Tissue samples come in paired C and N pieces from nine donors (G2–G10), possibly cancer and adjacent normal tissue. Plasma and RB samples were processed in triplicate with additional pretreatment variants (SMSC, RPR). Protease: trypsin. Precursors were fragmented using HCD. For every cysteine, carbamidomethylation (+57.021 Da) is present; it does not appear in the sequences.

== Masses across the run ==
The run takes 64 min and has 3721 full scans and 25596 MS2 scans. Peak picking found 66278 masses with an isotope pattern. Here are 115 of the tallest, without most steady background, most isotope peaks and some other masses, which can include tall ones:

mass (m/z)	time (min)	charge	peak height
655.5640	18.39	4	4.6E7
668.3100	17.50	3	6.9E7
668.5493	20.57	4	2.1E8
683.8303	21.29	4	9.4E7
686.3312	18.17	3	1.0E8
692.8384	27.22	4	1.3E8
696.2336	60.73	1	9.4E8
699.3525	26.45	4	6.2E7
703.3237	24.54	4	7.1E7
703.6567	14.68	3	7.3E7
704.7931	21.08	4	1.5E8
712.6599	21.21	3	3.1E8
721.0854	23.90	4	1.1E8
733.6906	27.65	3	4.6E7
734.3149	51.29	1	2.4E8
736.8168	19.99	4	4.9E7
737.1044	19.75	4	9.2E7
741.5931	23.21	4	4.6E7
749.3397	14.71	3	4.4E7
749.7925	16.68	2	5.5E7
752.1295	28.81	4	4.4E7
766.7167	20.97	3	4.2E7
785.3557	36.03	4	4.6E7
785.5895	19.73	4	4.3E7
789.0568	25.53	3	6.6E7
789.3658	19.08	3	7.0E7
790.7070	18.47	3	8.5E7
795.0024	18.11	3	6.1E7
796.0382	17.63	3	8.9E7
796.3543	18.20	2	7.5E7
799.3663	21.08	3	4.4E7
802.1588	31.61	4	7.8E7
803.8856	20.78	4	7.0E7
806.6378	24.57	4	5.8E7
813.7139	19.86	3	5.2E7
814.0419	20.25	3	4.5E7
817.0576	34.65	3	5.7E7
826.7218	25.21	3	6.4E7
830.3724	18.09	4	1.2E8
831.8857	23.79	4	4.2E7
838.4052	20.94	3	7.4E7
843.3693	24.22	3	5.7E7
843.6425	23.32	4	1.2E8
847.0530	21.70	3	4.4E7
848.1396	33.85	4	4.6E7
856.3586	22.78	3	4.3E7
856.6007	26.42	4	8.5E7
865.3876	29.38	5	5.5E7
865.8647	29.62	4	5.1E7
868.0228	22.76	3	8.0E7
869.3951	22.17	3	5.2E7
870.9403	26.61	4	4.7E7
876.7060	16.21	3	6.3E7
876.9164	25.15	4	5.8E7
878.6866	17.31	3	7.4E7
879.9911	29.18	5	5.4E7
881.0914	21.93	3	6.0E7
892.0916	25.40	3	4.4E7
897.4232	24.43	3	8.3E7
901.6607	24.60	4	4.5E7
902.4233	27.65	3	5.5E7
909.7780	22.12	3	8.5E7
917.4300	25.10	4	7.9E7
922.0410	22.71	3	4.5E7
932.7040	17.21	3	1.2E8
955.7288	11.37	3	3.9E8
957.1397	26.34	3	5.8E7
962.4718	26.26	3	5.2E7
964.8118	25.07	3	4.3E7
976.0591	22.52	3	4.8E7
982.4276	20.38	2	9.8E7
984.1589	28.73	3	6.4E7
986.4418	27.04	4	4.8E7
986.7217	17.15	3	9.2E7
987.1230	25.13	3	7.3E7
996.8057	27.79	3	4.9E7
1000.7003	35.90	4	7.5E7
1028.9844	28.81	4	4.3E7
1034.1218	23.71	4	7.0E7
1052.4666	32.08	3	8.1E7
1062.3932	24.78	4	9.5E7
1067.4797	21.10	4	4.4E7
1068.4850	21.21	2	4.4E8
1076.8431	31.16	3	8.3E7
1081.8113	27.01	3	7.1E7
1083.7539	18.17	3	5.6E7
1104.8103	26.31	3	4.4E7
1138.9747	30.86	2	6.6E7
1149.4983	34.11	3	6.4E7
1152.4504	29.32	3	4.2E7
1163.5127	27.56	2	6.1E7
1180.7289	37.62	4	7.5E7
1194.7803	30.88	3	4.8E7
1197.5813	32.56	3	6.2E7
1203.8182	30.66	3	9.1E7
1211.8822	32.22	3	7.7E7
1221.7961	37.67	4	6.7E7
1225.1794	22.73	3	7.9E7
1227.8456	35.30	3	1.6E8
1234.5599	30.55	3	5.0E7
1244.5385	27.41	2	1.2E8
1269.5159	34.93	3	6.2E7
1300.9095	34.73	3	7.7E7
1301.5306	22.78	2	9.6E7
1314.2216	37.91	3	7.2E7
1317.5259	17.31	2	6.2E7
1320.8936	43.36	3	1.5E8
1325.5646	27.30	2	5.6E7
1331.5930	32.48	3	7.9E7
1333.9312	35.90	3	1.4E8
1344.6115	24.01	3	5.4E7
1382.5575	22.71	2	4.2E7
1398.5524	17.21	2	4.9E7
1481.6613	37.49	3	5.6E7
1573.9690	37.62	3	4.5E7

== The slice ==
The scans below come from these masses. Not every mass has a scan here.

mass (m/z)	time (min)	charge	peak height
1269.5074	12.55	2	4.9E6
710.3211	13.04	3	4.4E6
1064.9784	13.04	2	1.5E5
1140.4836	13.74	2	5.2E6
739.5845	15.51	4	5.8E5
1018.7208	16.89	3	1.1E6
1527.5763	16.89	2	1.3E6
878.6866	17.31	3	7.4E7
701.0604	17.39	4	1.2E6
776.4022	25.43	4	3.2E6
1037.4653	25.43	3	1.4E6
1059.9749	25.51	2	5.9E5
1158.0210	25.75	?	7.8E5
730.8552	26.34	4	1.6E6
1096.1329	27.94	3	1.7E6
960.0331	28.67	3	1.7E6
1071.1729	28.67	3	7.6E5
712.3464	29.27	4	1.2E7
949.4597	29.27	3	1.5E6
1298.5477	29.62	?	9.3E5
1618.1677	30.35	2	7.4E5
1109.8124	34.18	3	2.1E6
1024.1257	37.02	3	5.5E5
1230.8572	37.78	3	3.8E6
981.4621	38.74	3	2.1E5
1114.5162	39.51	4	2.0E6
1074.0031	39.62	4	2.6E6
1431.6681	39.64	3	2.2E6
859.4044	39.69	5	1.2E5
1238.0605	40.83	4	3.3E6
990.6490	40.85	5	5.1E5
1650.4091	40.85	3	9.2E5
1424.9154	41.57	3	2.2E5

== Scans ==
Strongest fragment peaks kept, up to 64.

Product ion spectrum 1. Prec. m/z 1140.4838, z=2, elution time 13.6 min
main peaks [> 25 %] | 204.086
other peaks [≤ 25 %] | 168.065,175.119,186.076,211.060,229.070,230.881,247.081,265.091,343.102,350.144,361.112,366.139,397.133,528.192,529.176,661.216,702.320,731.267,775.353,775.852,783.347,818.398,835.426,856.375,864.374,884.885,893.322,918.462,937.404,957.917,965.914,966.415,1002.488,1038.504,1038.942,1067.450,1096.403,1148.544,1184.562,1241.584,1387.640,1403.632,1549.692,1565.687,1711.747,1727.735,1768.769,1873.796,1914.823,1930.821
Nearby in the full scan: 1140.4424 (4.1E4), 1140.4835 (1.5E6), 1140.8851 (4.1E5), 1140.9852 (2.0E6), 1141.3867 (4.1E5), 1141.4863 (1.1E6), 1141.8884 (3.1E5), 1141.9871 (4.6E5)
Fragment assignments: nothing assigned
Sequence: unknown

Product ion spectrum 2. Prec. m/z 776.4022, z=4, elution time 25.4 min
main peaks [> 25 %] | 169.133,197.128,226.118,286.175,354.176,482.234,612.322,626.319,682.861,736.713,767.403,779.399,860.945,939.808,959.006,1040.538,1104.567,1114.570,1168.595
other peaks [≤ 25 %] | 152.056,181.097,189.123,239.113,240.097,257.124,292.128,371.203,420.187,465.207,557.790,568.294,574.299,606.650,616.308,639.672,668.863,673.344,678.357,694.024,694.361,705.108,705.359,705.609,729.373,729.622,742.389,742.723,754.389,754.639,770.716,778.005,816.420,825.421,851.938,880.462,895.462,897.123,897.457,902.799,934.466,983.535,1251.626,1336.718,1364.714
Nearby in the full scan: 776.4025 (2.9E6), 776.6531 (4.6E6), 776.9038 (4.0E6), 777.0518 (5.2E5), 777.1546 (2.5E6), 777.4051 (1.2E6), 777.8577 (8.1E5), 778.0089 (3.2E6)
Fragment assignments:
189.123 y2 +VA
286.175 y3 +P
767.403 y7
895.462 y8 +Q
880.462 b7
1114.570 b9 +PH
557.790 b9++
1251.626 b10 +H
626.319 b10++
1364.714 b11 +I
682.861 b11++
825.421 b14++ +PTS
860.945 b15++ +A
574.299 b15+++
606.650 b16+++ +P
959.006 b17++ +V
639.672 b17+++
1040.538 b18++ +Y
694.024 b18+++
1104.567 b19++ +Q
736.713 b19+++
1168.595 b20++ +Q
779.399 b20+++
897.123 b23+++ +PQQ
939.808 b24+++ +Q
816.420 b14-H2O++
851.938 b15-H2O++
1336.718 a11
169.133 internal PV-CO
197.128 internal PV
226.118 internal QP
257.124 internal QQ
292.128 internal YQ
354.176 internal QQP
420.187 internal YQQ
482.234 internal QQQP
616.308 internal PVYQQ
678.357 internal PQQQPV
694.361 b18+++ M+1
897.457 b23+++ M+1
Sequence: RPLEQQQPHHIPTSAPVYQQPQQQPVA [0.99]

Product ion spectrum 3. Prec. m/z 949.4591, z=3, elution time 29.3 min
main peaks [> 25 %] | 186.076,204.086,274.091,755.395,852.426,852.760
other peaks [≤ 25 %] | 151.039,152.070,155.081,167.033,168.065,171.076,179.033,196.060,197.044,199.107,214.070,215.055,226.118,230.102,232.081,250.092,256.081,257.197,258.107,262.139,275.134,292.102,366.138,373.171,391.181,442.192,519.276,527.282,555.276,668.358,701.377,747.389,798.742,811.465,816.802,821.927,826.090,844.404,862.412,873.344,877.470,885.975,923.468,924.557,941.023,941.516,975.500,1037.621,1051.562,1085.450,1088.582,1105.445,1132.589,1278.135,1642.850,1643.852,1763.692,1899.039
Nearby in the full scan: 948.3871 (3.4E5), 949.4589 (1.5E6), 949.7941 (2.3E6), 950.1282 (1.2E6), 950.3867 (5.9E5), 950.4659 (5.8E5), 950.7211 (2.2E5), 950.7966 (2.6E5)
Fragment assignments:
262.139 y2 +DK
391.181 y3 +E
519.276 y4 +K
747.389 y6 +LD
862.412 y7 +D
975.500 y8 +I
1088.582 y9 +I
1642.850 y14
821.927 y14++
885.975 y15++ +K
257.197 b2 +KK
811.465 b7
924.557 b8 +I
373.171 y3-H2O
844.404 y7-H2O
877.470 y15-NH3++
168.065 HexNAc-2H2O
186.076 HexNAc-H2O
204.086 HexNAc
274.091 NeuAc-H2O
292.102 NeuAc
366.138 HexHexNAc
701.377 Y1+++
1051.562 Y1++
1899.039 Y0
199.107 internal PT
442.192 internal PTEN
555.276 internal PTENI
668.358 internal PTENII
1643.852 y14 M+1
Sequence: KKPT(+947.32)ENIIIDLDKEDK [0.90]

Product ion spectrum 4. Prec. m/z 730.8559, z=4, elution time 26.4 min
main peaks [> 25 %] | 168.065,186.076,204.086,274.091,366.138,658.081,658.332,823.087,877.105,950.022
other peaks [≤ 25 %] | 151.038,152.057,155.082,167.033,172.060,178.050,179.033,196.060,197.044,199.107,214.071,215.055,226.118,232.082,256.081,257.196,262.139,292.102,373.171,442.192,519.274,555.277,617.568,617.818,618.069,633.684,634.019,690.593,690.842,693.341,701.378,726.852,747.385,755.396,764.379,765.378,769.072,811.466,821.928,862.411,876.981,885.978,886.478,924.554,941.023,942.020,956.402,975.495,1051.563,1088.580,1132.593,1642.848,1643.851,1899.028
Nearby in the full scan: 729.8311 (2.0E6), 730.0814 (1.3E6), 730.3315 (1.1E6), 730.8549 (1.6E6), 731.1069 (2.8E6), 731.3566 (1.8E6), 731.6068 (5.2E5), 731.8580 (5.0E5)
Fragment assignments:
262.139 y2 +DK
519.274 y4 +KE
747.385 y6 +LD
862.411 y7 +D
975.495 y8 +I
1088.580 y9 +I
1642.848 y14
821.928 y14++
885.978 y15++ +K
257.196 b2 +KK
811.466 b7
924.554 b8 +I
373.171 y3-H2O
168.065 HexNAc-2H2O
186.076 HexNAc-H2O
204.086 HexNAc
274.091 NeuAc-H2O
292.102 NeuAc
366.138 HexHexNAc
633.684 Y0+++
701.378 Y1+++
950.022 Y0++
1051.563 Y1++
1899.028 Y0
199.107 internal PT
442.192 internal PTEN
555.277 internal PTENI
634.019 Y0+++ M+1
886.478 y15++ M+1
1643.851 y14 M+1
Sequence: KKPT(+1021.36)ENIIIDLDKEDK [0.90]

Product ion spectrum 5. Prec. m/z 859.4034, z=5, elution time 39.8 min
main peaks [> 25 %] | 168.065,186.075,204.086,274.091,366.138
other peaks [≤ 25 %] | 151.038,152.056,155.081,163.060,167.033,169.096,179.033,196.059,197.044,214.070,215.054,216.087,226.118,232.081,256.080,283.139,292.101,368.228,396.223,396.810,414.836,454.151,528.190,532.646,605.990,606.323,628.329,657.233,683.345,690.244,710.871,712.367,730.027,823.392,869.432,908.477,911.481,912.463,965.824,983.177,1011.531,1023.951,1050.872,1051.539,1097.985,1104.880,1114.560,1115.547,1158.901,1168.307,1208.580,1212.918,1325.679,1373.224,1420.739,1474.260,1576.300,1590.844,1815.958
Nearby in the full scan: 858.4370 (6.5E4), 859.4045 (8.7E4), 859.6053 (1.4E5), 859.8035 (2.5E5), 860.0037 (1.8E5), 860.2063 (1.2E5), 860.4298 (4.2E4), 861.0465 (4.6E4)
Fragment assignments:
683.345 y6
1420.739 y13
710.871 y13++
1590.844 y15 +GL
1815.958 y17 +PQ
908.477 y17++
605.990 y17+++
628.329 b6
911.481 b9-H2O
912.463 b9-NH3
168.065 HexNAc-2H2O
186.075 HexNAc-H2O
204.086 HexNAc
274.091 NeuAc-H2O
292.101 NeuAc
366.138 HexHexNAc
528.190 Hex2HexNAc
657.233 HexHexNAcNeuAc
869.432 Y4++++
983.177 Y1+++
1050.872 Y2+++
1104.880 Y3+++
1158.901 Y4+++
1212.918 Y5+++
1474.260 Y1++
226.118 internal PQ
283.139 internal PQG
396.223 internal IPQG
Sequence: IADTN(+1548.54)ITSIPQGLPPSLTELHLDGNK [0.90]

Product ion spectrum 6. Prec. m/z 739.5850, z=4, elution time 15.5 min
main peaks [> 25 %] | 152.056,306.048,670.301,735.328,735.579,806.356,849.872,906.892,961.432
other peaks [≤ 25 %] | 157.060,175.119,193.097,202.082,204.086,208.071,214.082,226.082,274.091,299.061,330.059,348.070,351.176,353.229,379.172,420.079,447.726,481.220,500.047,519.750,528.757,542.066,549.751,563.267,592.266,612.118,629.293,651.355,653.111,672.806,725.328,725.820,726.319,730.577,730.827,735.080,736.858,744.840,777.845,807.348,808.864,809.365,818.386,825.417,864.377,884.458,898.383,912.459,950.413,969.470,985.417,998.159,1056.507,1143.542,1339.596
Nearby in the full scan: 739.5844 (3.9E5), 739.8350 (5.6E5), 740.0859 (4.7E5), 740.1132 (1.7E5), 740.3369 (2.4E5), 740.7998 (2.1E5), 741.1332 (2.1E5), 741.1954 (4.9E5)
Fragment assignments:
175.119 y1 +R
592.266 y6
807.348 y8 +SQ
864.377 y9 +G
961.432 y10 +P
481.220 y10++
549.751 y11++ +H
1339.596 y14 +PGS
670.301 y14++
777.845 y16++ +SQ
806.356 y17++ +G
849.872 y18++ +S
906.892 y19++ +N
950.413 y20++ +S
353.229 b3 +VPR
651.355 b7
825.417 b9 +SS
912.459 b10 +S
969.470 b11 +G
1056.507 b12 +S
528.757 b12++
1143.542 b13 +S
629.293 b14++ +N
672.806 b15++ +S
744.840 b17++ +GS
808.864 b18++ +Q
725.328 y15-H2O++
725.820 y15-NH3++
898.383 y19-NH3++
985.417 y21-NH3++
447.726 b10-H2O++
519.750 b12-H2O++
563.267 b13-H2O++
884.458 a10
735.080 precursor-H2O++++
735.328 precursor-NH3++++
202.082 internal SN
379.172 internal PGSH
726.319 y15-NH3++ M+1
735.579 precursor-NH3++++ M+1
809.365 b18++ M+1
Sequence: VPRPGSGSSSGSSNSGSQPGSHPGSQSGSGER [0.99]

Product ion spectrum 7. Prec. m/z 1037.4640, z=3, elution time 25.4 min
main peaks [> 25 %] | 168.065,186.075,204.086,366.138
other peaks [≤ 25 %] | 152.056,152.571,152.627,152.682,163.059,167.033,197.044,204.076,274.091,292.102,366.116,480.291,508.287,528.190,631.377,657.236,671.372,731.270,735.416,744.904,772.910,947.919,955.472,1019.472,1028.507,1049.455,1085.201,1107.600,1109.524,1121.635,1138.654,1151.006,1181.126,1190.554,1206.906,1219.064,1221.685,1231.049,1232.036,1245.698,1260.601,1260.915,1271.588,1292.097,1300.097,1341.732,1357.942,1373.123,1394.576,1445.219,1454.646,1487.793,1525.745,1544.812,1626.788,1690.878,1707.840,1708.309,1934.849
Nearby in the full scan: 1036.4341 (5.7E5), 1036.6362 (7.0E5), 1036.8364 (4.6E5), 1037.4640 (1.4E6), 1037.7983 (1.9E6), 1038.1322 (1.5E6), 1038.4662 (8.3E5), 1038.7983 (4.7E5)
Fragment assignments:
631.377 y6
508.287 b5
735.416 b7 +NI
480.291 a5
168.065 HexNAc-2H2O
186.075 HexNAc-H2O
204.086 HexNAc
366.138 HexHexNAc
528.190 Hex2HexNAc
671.372 Y1++
772.910 Y2++
1138.654 Y0
1341.732 Y1
1487.793 Y1+Fuc
1544.812 Y2
1690.878 Y2+Fuc
Sequence: GVTHLNISGLK plus an N-glycan near 1972 Da; its composition is open [0.90]

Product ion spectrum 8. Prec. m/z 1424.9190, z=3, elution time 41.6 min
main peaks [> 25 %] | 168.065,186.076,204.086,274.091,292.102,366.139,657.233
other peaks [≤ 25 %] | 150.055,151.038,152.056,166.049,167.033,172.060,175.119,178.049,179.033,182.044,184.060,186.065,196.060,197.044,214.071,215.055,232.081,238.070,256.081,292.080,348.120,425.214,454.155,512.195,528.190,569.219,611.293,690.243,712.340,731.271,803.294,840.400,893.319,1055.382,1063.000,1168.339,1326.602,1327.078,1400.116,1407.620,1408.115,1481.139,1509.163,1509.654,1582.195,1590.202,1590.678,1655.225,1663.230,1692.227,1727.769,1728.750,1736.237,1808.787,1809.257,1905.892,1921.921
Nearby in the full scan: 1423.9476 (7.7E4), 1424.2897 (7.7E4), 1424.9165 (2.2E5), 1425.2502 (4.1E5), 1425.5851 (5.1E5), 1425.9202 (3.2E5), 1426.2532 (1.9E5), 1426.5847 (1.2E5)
Fragment assignments:
175.119 y1 +R
425.214 y3 +SY
611.293 y4 +W
712.340 y5 +T
840.400 y6 +Q
348.120 b3-H2O
168.065 HexNAc-2H2O
186.076 HexNAc-H2O
204.086 HexNAc
274.091 NeuAc-H2O
292.102 NeuAc
366.139 HexHexNAc
512.195 HexHexNAcFuc
528.190 Hex2HexNAc
657.233 HexHexNAcNeuAc
1063.000 Y1++
1407.620 Y5++
1921.921 Y0
1408.115 Y5++ M+1
Sequence: DYSLTFGAIN(+2350.83)QTWSYR [0.90]

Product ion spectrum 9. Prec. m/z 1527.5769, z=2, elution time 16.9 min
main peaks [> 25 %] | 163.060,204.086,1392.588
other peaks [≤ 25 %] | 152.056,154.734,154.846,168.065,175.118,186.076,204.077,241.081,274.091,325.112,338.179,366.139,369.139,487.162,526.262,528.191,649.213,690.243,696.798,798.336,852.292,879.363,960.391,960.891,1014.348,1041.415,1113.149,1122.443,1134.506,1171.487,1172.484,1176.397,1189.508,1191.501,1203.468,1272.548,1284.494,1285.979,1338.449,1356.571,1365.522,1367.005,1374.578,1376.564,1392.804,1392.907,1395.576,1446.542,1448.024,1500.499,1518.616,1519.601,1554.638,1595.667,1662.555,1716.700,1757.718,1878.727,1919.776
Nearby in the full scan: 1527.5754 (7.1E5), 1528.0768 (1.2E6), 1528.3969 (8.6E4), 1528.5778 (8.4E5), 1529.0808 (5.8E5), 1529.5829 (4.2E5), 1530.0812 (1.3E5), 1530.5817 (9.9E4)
Fragment assignments:
175.118 y1 +R
338.179 y2 +Y
526.262 y4 +ST
241.081 b2-H2O
369.139 b3-H2O
168.065 HexNAc-2H2O
186.076 HexNAc-H2O
204.086 HexNAc
366.139 HexHexNAc
528.191 Hex2HexNAc
696.798 Y1++
798.336 Y2++
879.363 Y3++
960.391 Y4++
1041.415 Y5++
1189.508 Y0
1392.588 Y1
1595.667 Y2
1757.718 Y3
1919.776 Y4
960.891 Y4++ M+1
Sequence: EEQYN(+1864.63)STYR [0.90]

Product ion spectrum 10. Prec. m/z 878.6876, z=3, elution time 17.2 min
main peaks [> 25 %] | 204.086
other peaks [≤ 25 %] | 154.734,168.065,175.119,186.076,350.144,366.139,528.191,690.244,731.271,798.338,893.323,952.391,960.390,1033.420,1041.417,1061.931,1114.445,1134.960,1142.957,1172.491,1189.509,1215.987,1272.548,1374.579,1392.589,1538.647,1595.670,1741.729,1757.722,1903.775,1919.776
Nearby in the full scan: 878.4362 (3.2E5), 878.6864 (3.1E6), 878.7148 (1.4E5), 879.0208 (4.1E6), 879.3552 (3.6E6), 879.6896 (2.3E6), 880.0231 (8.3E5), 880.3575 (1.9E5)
Fragment assignments: nothing assigned
Sequence: unknown

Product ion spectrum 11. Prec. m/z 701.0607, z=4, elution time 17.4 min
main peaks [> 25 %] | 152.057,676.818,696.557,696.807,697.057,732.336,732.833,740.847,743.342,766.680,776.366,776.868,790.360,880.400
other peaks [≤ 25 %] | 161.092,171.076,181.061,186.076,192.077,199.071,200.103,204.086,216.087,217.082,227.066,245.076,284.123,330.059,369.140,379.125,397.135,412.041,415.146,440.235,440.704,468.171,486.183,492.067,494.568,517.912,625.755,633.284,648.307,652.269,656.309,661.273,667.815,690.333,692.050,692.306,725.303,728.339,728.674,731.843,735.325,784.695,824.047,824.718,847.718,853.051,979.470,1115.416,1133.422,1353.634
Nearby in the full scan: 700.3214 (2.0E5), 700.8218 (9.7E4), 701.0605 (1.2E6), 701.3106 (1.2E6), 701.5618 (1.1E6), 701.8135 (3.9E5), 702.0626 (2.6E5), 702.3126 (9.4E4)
Fragment assignments:
440.235 y4
656.309 y6 +SE
743.342 y7 +S
880.400 y8 +H
440.704 y8++
979.470 y9 +V
648.307 y12++ +TTN
676.818 y13++ +G
740.847 y14++ +Q
776.366 y15++ +A
517.912 y15+++
728.339 y21+++
766.680 y22+++ +D
790.360 y23+++ +A
824.047 y24+++ +T
853.051 y25+++ +S
245.076 b2 +ED
625.755 b12++
661.273 b13++ +A
725.303 b14++ +Q
667.815 y13-H2O++
731.843 y14-H2O++
732.336 y14-NH3++
227.066 b2-H2O
415.146 b4-H2O
486.183 b5-H2O
1133.422 b11-H2O
652.269 b13-H2O++
217.082 a2
696.557 precursor-H2O++++
696.807 precursor-NH3++++
200.103 internal AQ
697.057 precursor-NH3++++ M+1
728.674 y21+++ M+1
732.833 y14-NH3++ M+1
776.868 y15++ M+1
Sequence: EDSTADDSKDSVAQGTTNVHSSEHAGR [0.99]

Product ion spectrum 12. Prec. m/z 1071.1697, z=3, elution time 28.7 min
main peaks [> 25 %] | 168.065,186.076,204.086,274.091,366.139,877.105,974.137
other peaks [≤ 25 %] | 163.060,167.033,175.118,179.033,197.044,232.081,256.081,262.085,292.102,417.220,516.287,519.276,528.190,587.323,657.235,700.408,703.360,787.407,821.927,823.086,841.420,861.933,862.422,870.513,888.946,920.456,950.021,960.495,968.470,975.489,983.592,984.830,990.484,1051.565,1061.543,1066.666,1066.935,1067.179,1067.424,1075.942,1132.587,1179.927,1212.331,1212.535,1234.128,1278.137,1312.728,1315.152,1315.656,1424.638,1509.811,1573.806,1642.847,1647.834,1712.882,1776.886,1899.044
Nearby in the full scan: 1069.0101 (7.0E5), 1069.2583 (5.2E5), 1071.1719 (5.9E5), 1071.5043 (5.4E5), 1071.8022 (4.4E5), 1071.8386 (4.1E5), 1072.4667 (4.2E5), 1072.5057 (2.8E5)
Fragment assignments: nothing assigned
Sequence: unassigned

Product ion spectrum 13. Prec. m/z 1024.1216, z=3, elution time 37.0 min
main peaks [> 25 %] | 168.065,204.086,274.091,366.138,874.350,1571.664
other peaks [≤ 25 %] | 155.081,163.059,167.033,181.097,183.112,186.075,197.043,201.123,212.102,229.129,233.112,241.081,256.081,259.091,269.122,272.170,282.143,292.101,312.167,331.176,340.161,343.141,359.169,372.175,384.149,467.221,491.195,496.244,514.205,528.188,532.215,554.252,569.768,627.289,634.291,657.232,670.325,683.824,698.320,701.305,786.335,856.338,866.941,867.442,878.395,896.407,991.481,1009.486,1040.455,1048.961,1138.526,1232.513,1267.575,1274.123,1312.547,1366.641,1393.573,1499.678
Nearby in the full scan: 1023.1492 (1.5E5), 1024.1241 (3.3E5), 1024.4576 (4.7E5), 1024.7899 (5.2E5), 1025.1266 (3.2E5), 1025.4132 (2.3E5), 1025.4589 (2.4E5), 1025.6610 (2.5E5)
Fragment assignments:
233.112 y2 +VD
491.195 y4 +EE
1499.678 y16
532.215 b6
874.350 b10
1232.513 b14
1571.664 b19
269.122 b3-H2O
384.149 b5-NH3
514.205 b6-H2O
856.338 b10-H2O
1312.547 b15-NH3
212.102 internal PGG
282.143 internal PPS
340.161 internal PGGGA
343.141 internal GGMP
359.169 internal PGGF
372.175 internal IEE
467.221 internal PPSGGA
Sequence: QSAGGMPGGMPGGFPGGGAPPSGGASSGPTIEEVD [0.60]

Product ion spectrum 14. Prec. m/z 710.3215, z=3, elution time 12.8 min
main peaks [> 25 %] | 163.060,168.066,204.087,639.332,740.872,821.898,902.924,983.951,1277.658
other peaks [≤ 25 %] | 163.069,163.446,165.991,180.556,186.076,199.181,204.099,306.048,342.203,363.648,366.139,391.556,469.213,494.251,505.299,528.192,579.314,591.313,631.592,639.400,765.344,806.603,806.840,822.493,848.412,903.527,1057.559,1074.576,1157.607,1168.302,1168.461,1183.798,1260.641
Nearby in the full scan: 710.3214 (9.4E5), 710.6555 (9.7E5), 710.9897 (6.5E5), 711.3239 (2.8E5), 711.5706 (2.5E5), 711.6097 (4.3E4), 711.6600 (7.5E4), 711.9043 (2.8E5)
Fragment assignments:
505.299 y4
848.412 y7 +DNN
342.203 b3 +LID
199.181 a2
168.066 HexNAc-2H2O
186.076 HexNAc-H2O
204.087 HexNAc
366.139 HexHexNAc
494.251 Y2+++
528.192 Hex2HexNAc
639.332 Y1++
740.872 Y2++
821.898 Y3++
902.924 Y4++
983.951 Y5++
1074.576 Y0
1277.658 Y1
Sequence: LIDNN(+1054.37)KTEK [0.90]

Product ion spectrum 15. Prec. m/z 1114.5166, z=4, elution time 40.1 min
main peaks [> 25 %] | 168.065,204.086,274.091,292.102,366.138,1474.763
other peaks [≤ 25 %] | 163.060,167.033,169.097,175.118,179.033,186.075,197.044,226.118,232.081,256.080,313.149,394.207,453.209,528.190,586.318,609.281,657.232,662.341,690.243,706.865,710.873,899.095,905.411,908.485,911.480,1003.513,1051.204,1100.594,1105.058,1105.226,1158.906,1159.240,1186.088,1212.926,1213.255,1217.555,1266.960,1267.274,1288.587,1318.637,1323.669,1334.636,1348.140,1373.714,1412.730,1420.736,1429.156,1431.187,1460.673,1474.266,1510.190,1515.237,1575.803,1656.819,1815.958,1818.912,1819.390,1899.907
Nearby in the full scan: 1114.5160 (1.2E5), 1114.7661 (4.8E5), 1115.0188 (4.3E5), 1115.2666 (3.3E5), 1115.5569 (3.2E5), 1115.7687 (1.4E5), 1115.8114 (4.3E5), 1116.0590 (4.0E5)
Fragment assignments: nothing assigned
Sequence: no confident match

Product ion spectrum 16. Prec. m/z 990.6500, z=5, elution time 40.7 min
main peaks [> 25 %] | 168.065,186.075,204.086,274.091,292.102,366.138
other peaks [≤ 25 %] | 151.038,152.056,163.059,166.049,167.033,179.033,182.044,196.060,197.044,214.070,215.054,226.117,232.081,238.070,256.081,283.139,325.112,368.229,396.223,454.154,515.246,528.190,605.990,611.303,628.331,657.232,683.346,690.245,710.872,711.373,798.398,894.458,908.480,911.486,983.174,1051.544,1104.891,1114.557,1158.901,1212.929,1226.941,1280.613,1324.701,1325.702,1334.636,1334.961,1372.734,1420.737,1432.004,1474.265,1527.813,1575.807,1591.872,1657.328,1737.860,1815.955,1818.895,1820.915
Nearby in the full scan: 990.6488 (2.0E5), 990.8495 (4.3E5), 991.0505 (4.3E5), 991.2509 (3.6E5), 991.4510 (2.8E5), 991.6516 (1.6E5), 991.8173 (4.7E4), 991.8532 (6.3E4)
Fragment assignments:
683.346 y6
1420.737 y13
710.872 y13++
1815.955 y17
908.480 y17++
605.990 y17+++
515.246 b5
628.331 b6 +I
1324.701 b13
611.303 b6-NH3
798.398 b8-H2O
911.486 b9-H2O
168.065 HexNAc-2H2O
186.075 HexNAc-H2O
204.086 HexNAc
274.091 NeuAc-H2O
292.102 NeuAc
366.138 HexHexNAc
528.190 Hex2HexNAc
657.232 HexHexNAcNeuAc
983.174 Y1+++
1104.891 Y3+++
1158.901 Y4+++
1212.929 Y5+++
1372.734 Y0++
1474.265 Y1++
1575.807 Y2++
1737.860 Y4++
1818.895 Y5++
226.117 internal PQ
283.139 internal PQG
396.223 internal IPQG
711.373 y13++ M+1
1325.702 b13 M+1
Sequence: IADTN(+2204.77)ITSIPQGLPPSLTELHLDGNK [0.90]

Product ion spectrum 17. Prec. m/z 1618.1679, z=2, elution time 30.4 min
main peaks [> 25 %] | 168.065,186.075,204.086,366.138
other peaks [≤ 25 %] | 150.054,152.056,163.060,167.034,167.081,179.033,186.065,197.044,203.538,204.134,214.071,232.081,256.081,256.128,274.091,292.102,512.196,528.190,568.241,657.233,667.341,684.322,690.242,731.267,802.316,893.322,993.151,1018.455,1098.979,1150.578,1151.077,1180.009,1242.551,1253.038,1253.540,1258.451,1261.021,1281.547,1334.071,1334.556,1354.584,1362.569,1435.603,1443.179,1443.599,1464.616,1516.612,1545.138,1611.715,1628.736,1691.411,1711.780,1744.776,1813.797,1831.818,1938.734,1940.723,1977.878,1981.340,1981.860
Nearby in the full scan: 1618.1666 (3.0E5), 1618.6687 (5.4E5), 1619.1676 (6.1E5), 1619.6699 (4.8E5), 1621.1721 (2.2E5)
Fragment assignments: nothing assigned
Sequence: unidentified

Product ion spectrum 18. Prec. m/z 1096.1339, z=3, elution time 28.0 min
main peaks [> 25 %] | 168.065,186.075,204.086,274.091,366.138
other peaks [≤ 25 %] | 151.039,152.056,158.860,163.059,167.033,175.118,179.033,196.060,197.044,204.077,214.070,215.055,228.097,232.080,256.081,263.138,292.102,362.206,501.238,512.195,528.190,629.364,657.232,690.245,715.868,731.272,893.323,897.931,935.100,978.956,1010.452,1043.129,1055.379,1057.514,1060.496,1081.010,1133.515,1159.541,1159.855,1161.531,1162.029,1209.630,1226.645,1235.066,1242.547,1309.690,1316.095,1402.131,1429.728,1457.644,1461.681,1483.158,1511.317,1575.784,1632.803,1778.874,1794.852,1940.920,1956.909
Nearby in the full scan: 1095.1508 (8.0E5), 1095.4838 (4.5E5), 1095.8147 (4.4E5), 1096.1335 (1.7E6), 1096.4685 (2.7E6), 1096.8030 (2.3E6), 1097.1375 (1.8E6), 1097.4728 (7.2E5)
Fragment assignments:
175.118 y1 +R
263.138 b2 +VY
362.206 b3 +V
501.238 y4-NH3
168.065 HexNAc-2H2O
186.075 HexNAc-H2O
204.086 HexNAc
274.091 NeuAc-H2O
292.102 NeuAc
366.138 HexHexNAc
512.195 HexHexNAcFuc
528.190 Hex2HexNAc
657.232 HexHexNAcNeuAc
897.931 Y3++
978.956 Y4++
1226.645 Y0
1429.728 Y1
1575.784 Y1+Fuc
1632.803 Y2
1778.874 Y2+Fuc
1794.852 Y3
1956.909 Y4
Sequence: VYVYALN(+2059.73)QTR [0.90]

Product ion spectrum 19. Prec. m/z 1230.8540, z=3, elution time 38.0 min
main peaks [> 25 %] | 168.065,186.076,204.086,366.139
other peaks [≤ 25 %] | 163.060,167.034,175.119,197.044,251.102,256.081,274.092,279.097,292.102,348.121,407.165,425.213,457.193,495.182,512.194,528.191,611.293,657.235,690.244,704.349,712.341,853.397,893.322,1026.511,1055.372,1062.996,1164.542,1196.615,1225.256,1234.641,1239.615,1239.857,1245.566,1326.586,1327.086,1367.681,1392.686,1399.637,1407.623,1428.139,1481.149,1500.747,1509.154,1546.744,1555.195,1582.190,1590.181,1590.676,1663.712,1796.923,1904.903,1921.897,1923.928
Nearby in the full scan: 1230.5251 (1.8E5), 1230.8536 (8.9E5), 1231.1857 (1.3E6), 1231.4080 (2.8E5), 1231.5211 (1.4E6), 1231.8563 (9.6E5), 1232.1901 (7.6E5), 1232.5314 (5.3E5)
Fragment assignments:
175.119 y1 +R
425.213 y3 +SY
611.293 y4 +W
712.341 y5 +T
279.097 b2 +DY
348.121 b3-H2O
251.102 a2
168.065 HexNAc-2H2O
186.076 HexNAc-H2O
204.086 HexNAc
366.139 HexHexNAc
512.194 HexHexNAcFuc
528.191 Hex2HexNAc
1062.996 Y1++
1164.542 Y2++
1245.566 Y3++
1326.586 Y4++
1407.623 Y5++
1921.897 Y0
1327.086 Y4++ M+1
Sequence: DYSLTFGAINQTWSYR, glycosylated (about 1769 Da of glycan, composition uncertain) [0.90]

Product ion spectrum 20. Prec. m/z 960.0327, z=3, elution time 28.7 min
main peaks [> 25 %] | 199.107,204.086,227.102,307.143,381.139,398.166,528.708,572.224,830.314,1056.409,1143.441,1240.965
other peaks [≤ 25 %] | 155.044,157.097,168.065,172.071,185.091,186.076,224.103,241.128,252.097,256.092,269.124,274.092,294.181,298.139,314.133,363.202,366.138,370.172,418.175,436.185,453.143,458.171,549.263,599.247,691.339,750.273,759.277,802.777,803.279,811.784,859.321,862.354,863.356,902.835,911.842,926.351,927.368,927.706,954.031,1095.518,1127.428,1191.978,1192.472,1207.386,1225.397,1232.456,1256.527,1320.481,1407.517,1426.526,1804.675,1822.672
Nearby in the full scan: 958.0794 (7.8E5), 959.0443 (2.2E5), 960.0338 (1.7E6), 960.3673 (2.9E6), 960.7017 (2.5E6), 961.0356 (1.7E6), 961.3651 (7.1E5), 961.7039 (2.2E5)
Fragment assignments:
307.143 y2 +CK
436.185 y3 +E
599.247 y4 +Y
759.277 y5 +C
830.314 y6 +A
1056.409 y8 +PE
528.708 y8++
1143.441 y9 +S
572.224 y9++
1256.527 y10 +L
1240.965 y21++
172.071 b2 +GN
269.124 b3 +P
398.166 b4 +E
691.339 b7 +PPV
1822.672 b17
418.175 y3-H2O
1191.978 y21-H3PO4++
1232.456 y21-NH3++
155.044 b2-NH3
252.097 b3-NH3
381.139 b4-NH3
1804.675 b17-H2O
241.128 a3
370.172 a4
927.368 precursor-H3PO4+++
954.031 precursor-H2O+++
157.097 internal SP-CO
185.091 internal SP
199.107 internal PE-CO
227.102 internal PE
294.181 internal PPV
298.139 internal PEA
314.133 internal SPE
453.143 internal CYE
458.171 internal PEAC
750.273 internal PEACYE
927.706 precursor-H3PO4+++ M+1
1192.472 y21-H3PO4++ M+1
Sequence: GNPEPPVS(+79.97)GEM(+15.99)DDNSLSPEACYECK [0.55] or GNPEPPVSGEM(+15.99)DDNS(+79.97)LSPEACYECK [0.30]
The peaks do not settle the modification site.

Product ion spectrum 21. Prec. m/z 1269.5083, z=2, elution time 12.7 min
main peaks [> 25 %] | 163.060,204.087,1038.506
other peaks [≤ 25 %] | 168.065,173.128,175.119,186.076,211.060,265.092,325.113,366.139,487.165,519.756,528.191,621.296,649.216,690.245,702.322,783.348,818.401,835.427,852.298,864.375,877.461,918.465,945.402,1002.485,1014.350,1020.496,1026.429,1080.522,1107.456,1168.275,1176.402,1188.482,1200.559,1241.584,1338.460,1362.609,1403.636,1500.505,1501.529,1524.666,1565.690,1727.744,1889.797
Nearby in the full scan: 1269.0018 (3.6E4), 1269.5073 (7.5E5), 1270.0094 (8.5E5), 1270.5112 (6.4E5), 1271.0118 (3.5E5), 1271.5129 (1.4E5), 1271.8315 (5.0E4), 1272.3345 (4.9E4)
Fragment assignments: nothing assigned
Sequence: no confident match

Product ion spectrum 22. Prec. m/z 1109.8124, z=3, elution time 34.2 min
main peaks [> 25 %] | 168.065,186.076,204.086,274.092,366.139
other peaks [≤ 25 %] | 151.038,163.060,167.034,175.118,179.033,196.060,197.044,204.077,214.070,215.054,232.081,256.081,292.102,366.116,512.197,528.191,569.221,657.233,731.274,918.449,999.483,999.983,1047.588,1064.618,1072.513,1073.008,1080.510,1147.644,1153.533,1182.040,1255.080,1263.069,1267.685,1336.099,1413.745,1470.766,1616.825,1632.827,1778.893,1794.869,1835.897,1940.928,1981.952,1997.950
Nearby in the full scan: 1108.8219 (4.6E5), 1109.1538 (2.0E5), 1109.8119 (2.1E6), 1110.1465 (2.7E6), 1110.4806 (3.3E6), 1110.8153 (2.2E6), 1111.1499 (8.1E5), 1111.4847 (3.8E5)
Fragment assignments: nothing assigned
Sequence: none found

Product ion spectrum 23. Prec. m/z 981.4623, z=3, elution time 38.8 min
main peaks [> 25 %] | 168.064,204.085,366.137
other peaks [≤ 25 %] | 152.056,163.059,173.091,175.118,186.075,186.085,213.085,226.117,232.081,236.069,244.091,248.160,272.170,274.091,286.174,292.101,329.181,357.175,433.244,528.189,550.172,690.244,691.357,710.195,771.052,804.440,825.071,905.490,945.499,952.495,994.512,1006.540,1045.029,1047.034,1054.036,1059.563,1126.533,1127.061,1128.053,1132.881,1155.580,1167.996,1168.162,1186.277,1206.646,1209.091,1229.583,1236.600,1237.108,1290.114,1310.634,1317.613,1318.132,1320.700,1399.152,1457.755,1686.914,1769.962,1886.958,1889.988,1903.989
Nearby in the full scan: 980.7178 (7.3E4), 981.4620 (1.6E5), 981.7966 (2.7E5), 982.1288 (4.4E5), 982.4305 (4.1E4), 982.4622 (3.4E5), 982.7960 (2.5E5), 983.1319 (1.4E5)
Fragment assignments:
248.160 y2 +TK
691.357 y6
804.440 y7 +L
905.490 y8 +T
1006.540 y9 +T
1206.646 y11 +SL
1320.700 y12 +N
244.091 b2 +QD
357.175 b3 +I
329.181 a3
168.064 HexNAc-2H2O
186.075 HexNAc-H2O
204.085 HexNAc
366.137 HexHexNAc
528.189 Hex2HexNAc
952.495 Y0++
1054.036 Y1++
1127.061 Y1+Fuc++
1155.580 Y2++
1236.600 Y3++
1317.613 Y4++
1903.989 Y0
1237.108 Y3++ M+1
Sequence: QDILNNSLTTLSQDITK plus an N-glycan near 1038 Da; its composition is open [0.90]

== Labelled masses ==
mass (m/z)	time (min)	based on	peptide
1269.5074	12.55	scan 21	unknown
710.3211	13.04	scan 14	LIDNN(+1054.37)KTEK
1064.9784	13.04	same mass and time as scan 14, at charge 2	LIDNN(+1054.37)KTEK
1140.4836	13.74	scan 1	unknown
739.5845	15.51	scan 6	VPRPGSGSSSGSSNSGSQPGSHPGSQSGSGER
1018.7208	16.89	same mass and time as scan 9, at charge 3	EEQYN(+1864.63)STYR
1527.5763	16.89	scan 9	EEQYN(+1864.63)STYR
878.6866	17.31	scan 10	unknown
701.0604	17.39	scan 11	EDSTADDSKDSVAQGTTNVHSSEHAGR
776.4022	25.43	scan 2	RPLEQQQPHHIPTSAPVYQQPQQQPVA
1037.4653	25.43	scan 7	GVTHLNISGLK plus an N-glycan near 1972 Da; its composition is open
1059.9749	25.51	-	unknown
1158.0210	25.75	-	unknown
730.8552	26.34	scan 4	KKPT(+1021.36)ENIIIDLDKEDK
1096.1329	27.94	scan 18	VYVYALN(+2059.73)QTR
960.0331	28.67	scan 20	GNPEPPVS(+79.97)GEM(+15.99)DDNSLSPEACYECK (site uncertain)
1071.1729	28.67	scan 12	unknown
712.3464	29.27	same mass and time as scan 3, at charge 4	KKPT(+947.32)ENIIIDLDKEDK
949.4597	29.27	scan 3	KKPT(+947.32)ENIIIDLDKEDK
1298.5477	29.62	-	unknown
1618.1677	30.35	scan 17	unknown
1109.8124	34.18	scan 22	unknown
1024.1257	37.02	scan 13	QSAGGMPGGMPGGFPGGGAPPSGGASSGPTIEEVD (uncertain)
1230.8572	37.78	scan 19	DYSLTFGAINQTWSYR, glycosylated (about 1769 Da of glycan, composition uncertain)
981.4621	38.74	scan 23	QDILNNSLTTLSQDITK plus an N-glycan near 1038 Da; its composition is open
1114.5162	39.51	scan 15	unknown
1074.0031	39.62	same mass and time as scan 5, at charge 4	IADTN(+1548.54)ITSIPQGLPPSLTELHLDGNK
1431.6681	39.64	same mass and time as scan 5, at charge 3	IADTN(+1548.54)ITSIPQGLPPSLTELHLDGNK
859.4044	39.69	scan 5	IADTN(+1548.54)ITSIPQGLPPSLTELHLDGNK
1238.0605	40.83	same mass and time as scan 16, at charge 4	IADTN(+2204.77)ITSIPQGLPPSLTELHLDGNK
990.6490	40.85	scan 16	IADTN(+2204.77)ITSIPQGLPPSLTELHLDGNK
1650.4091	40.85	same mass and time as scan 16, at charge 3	IADTN(+2204.77)ITSIPQGLPPSLTELHLDGNK
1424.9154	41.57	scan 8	DYSLTFGAIN(+2350.83)QTWSYR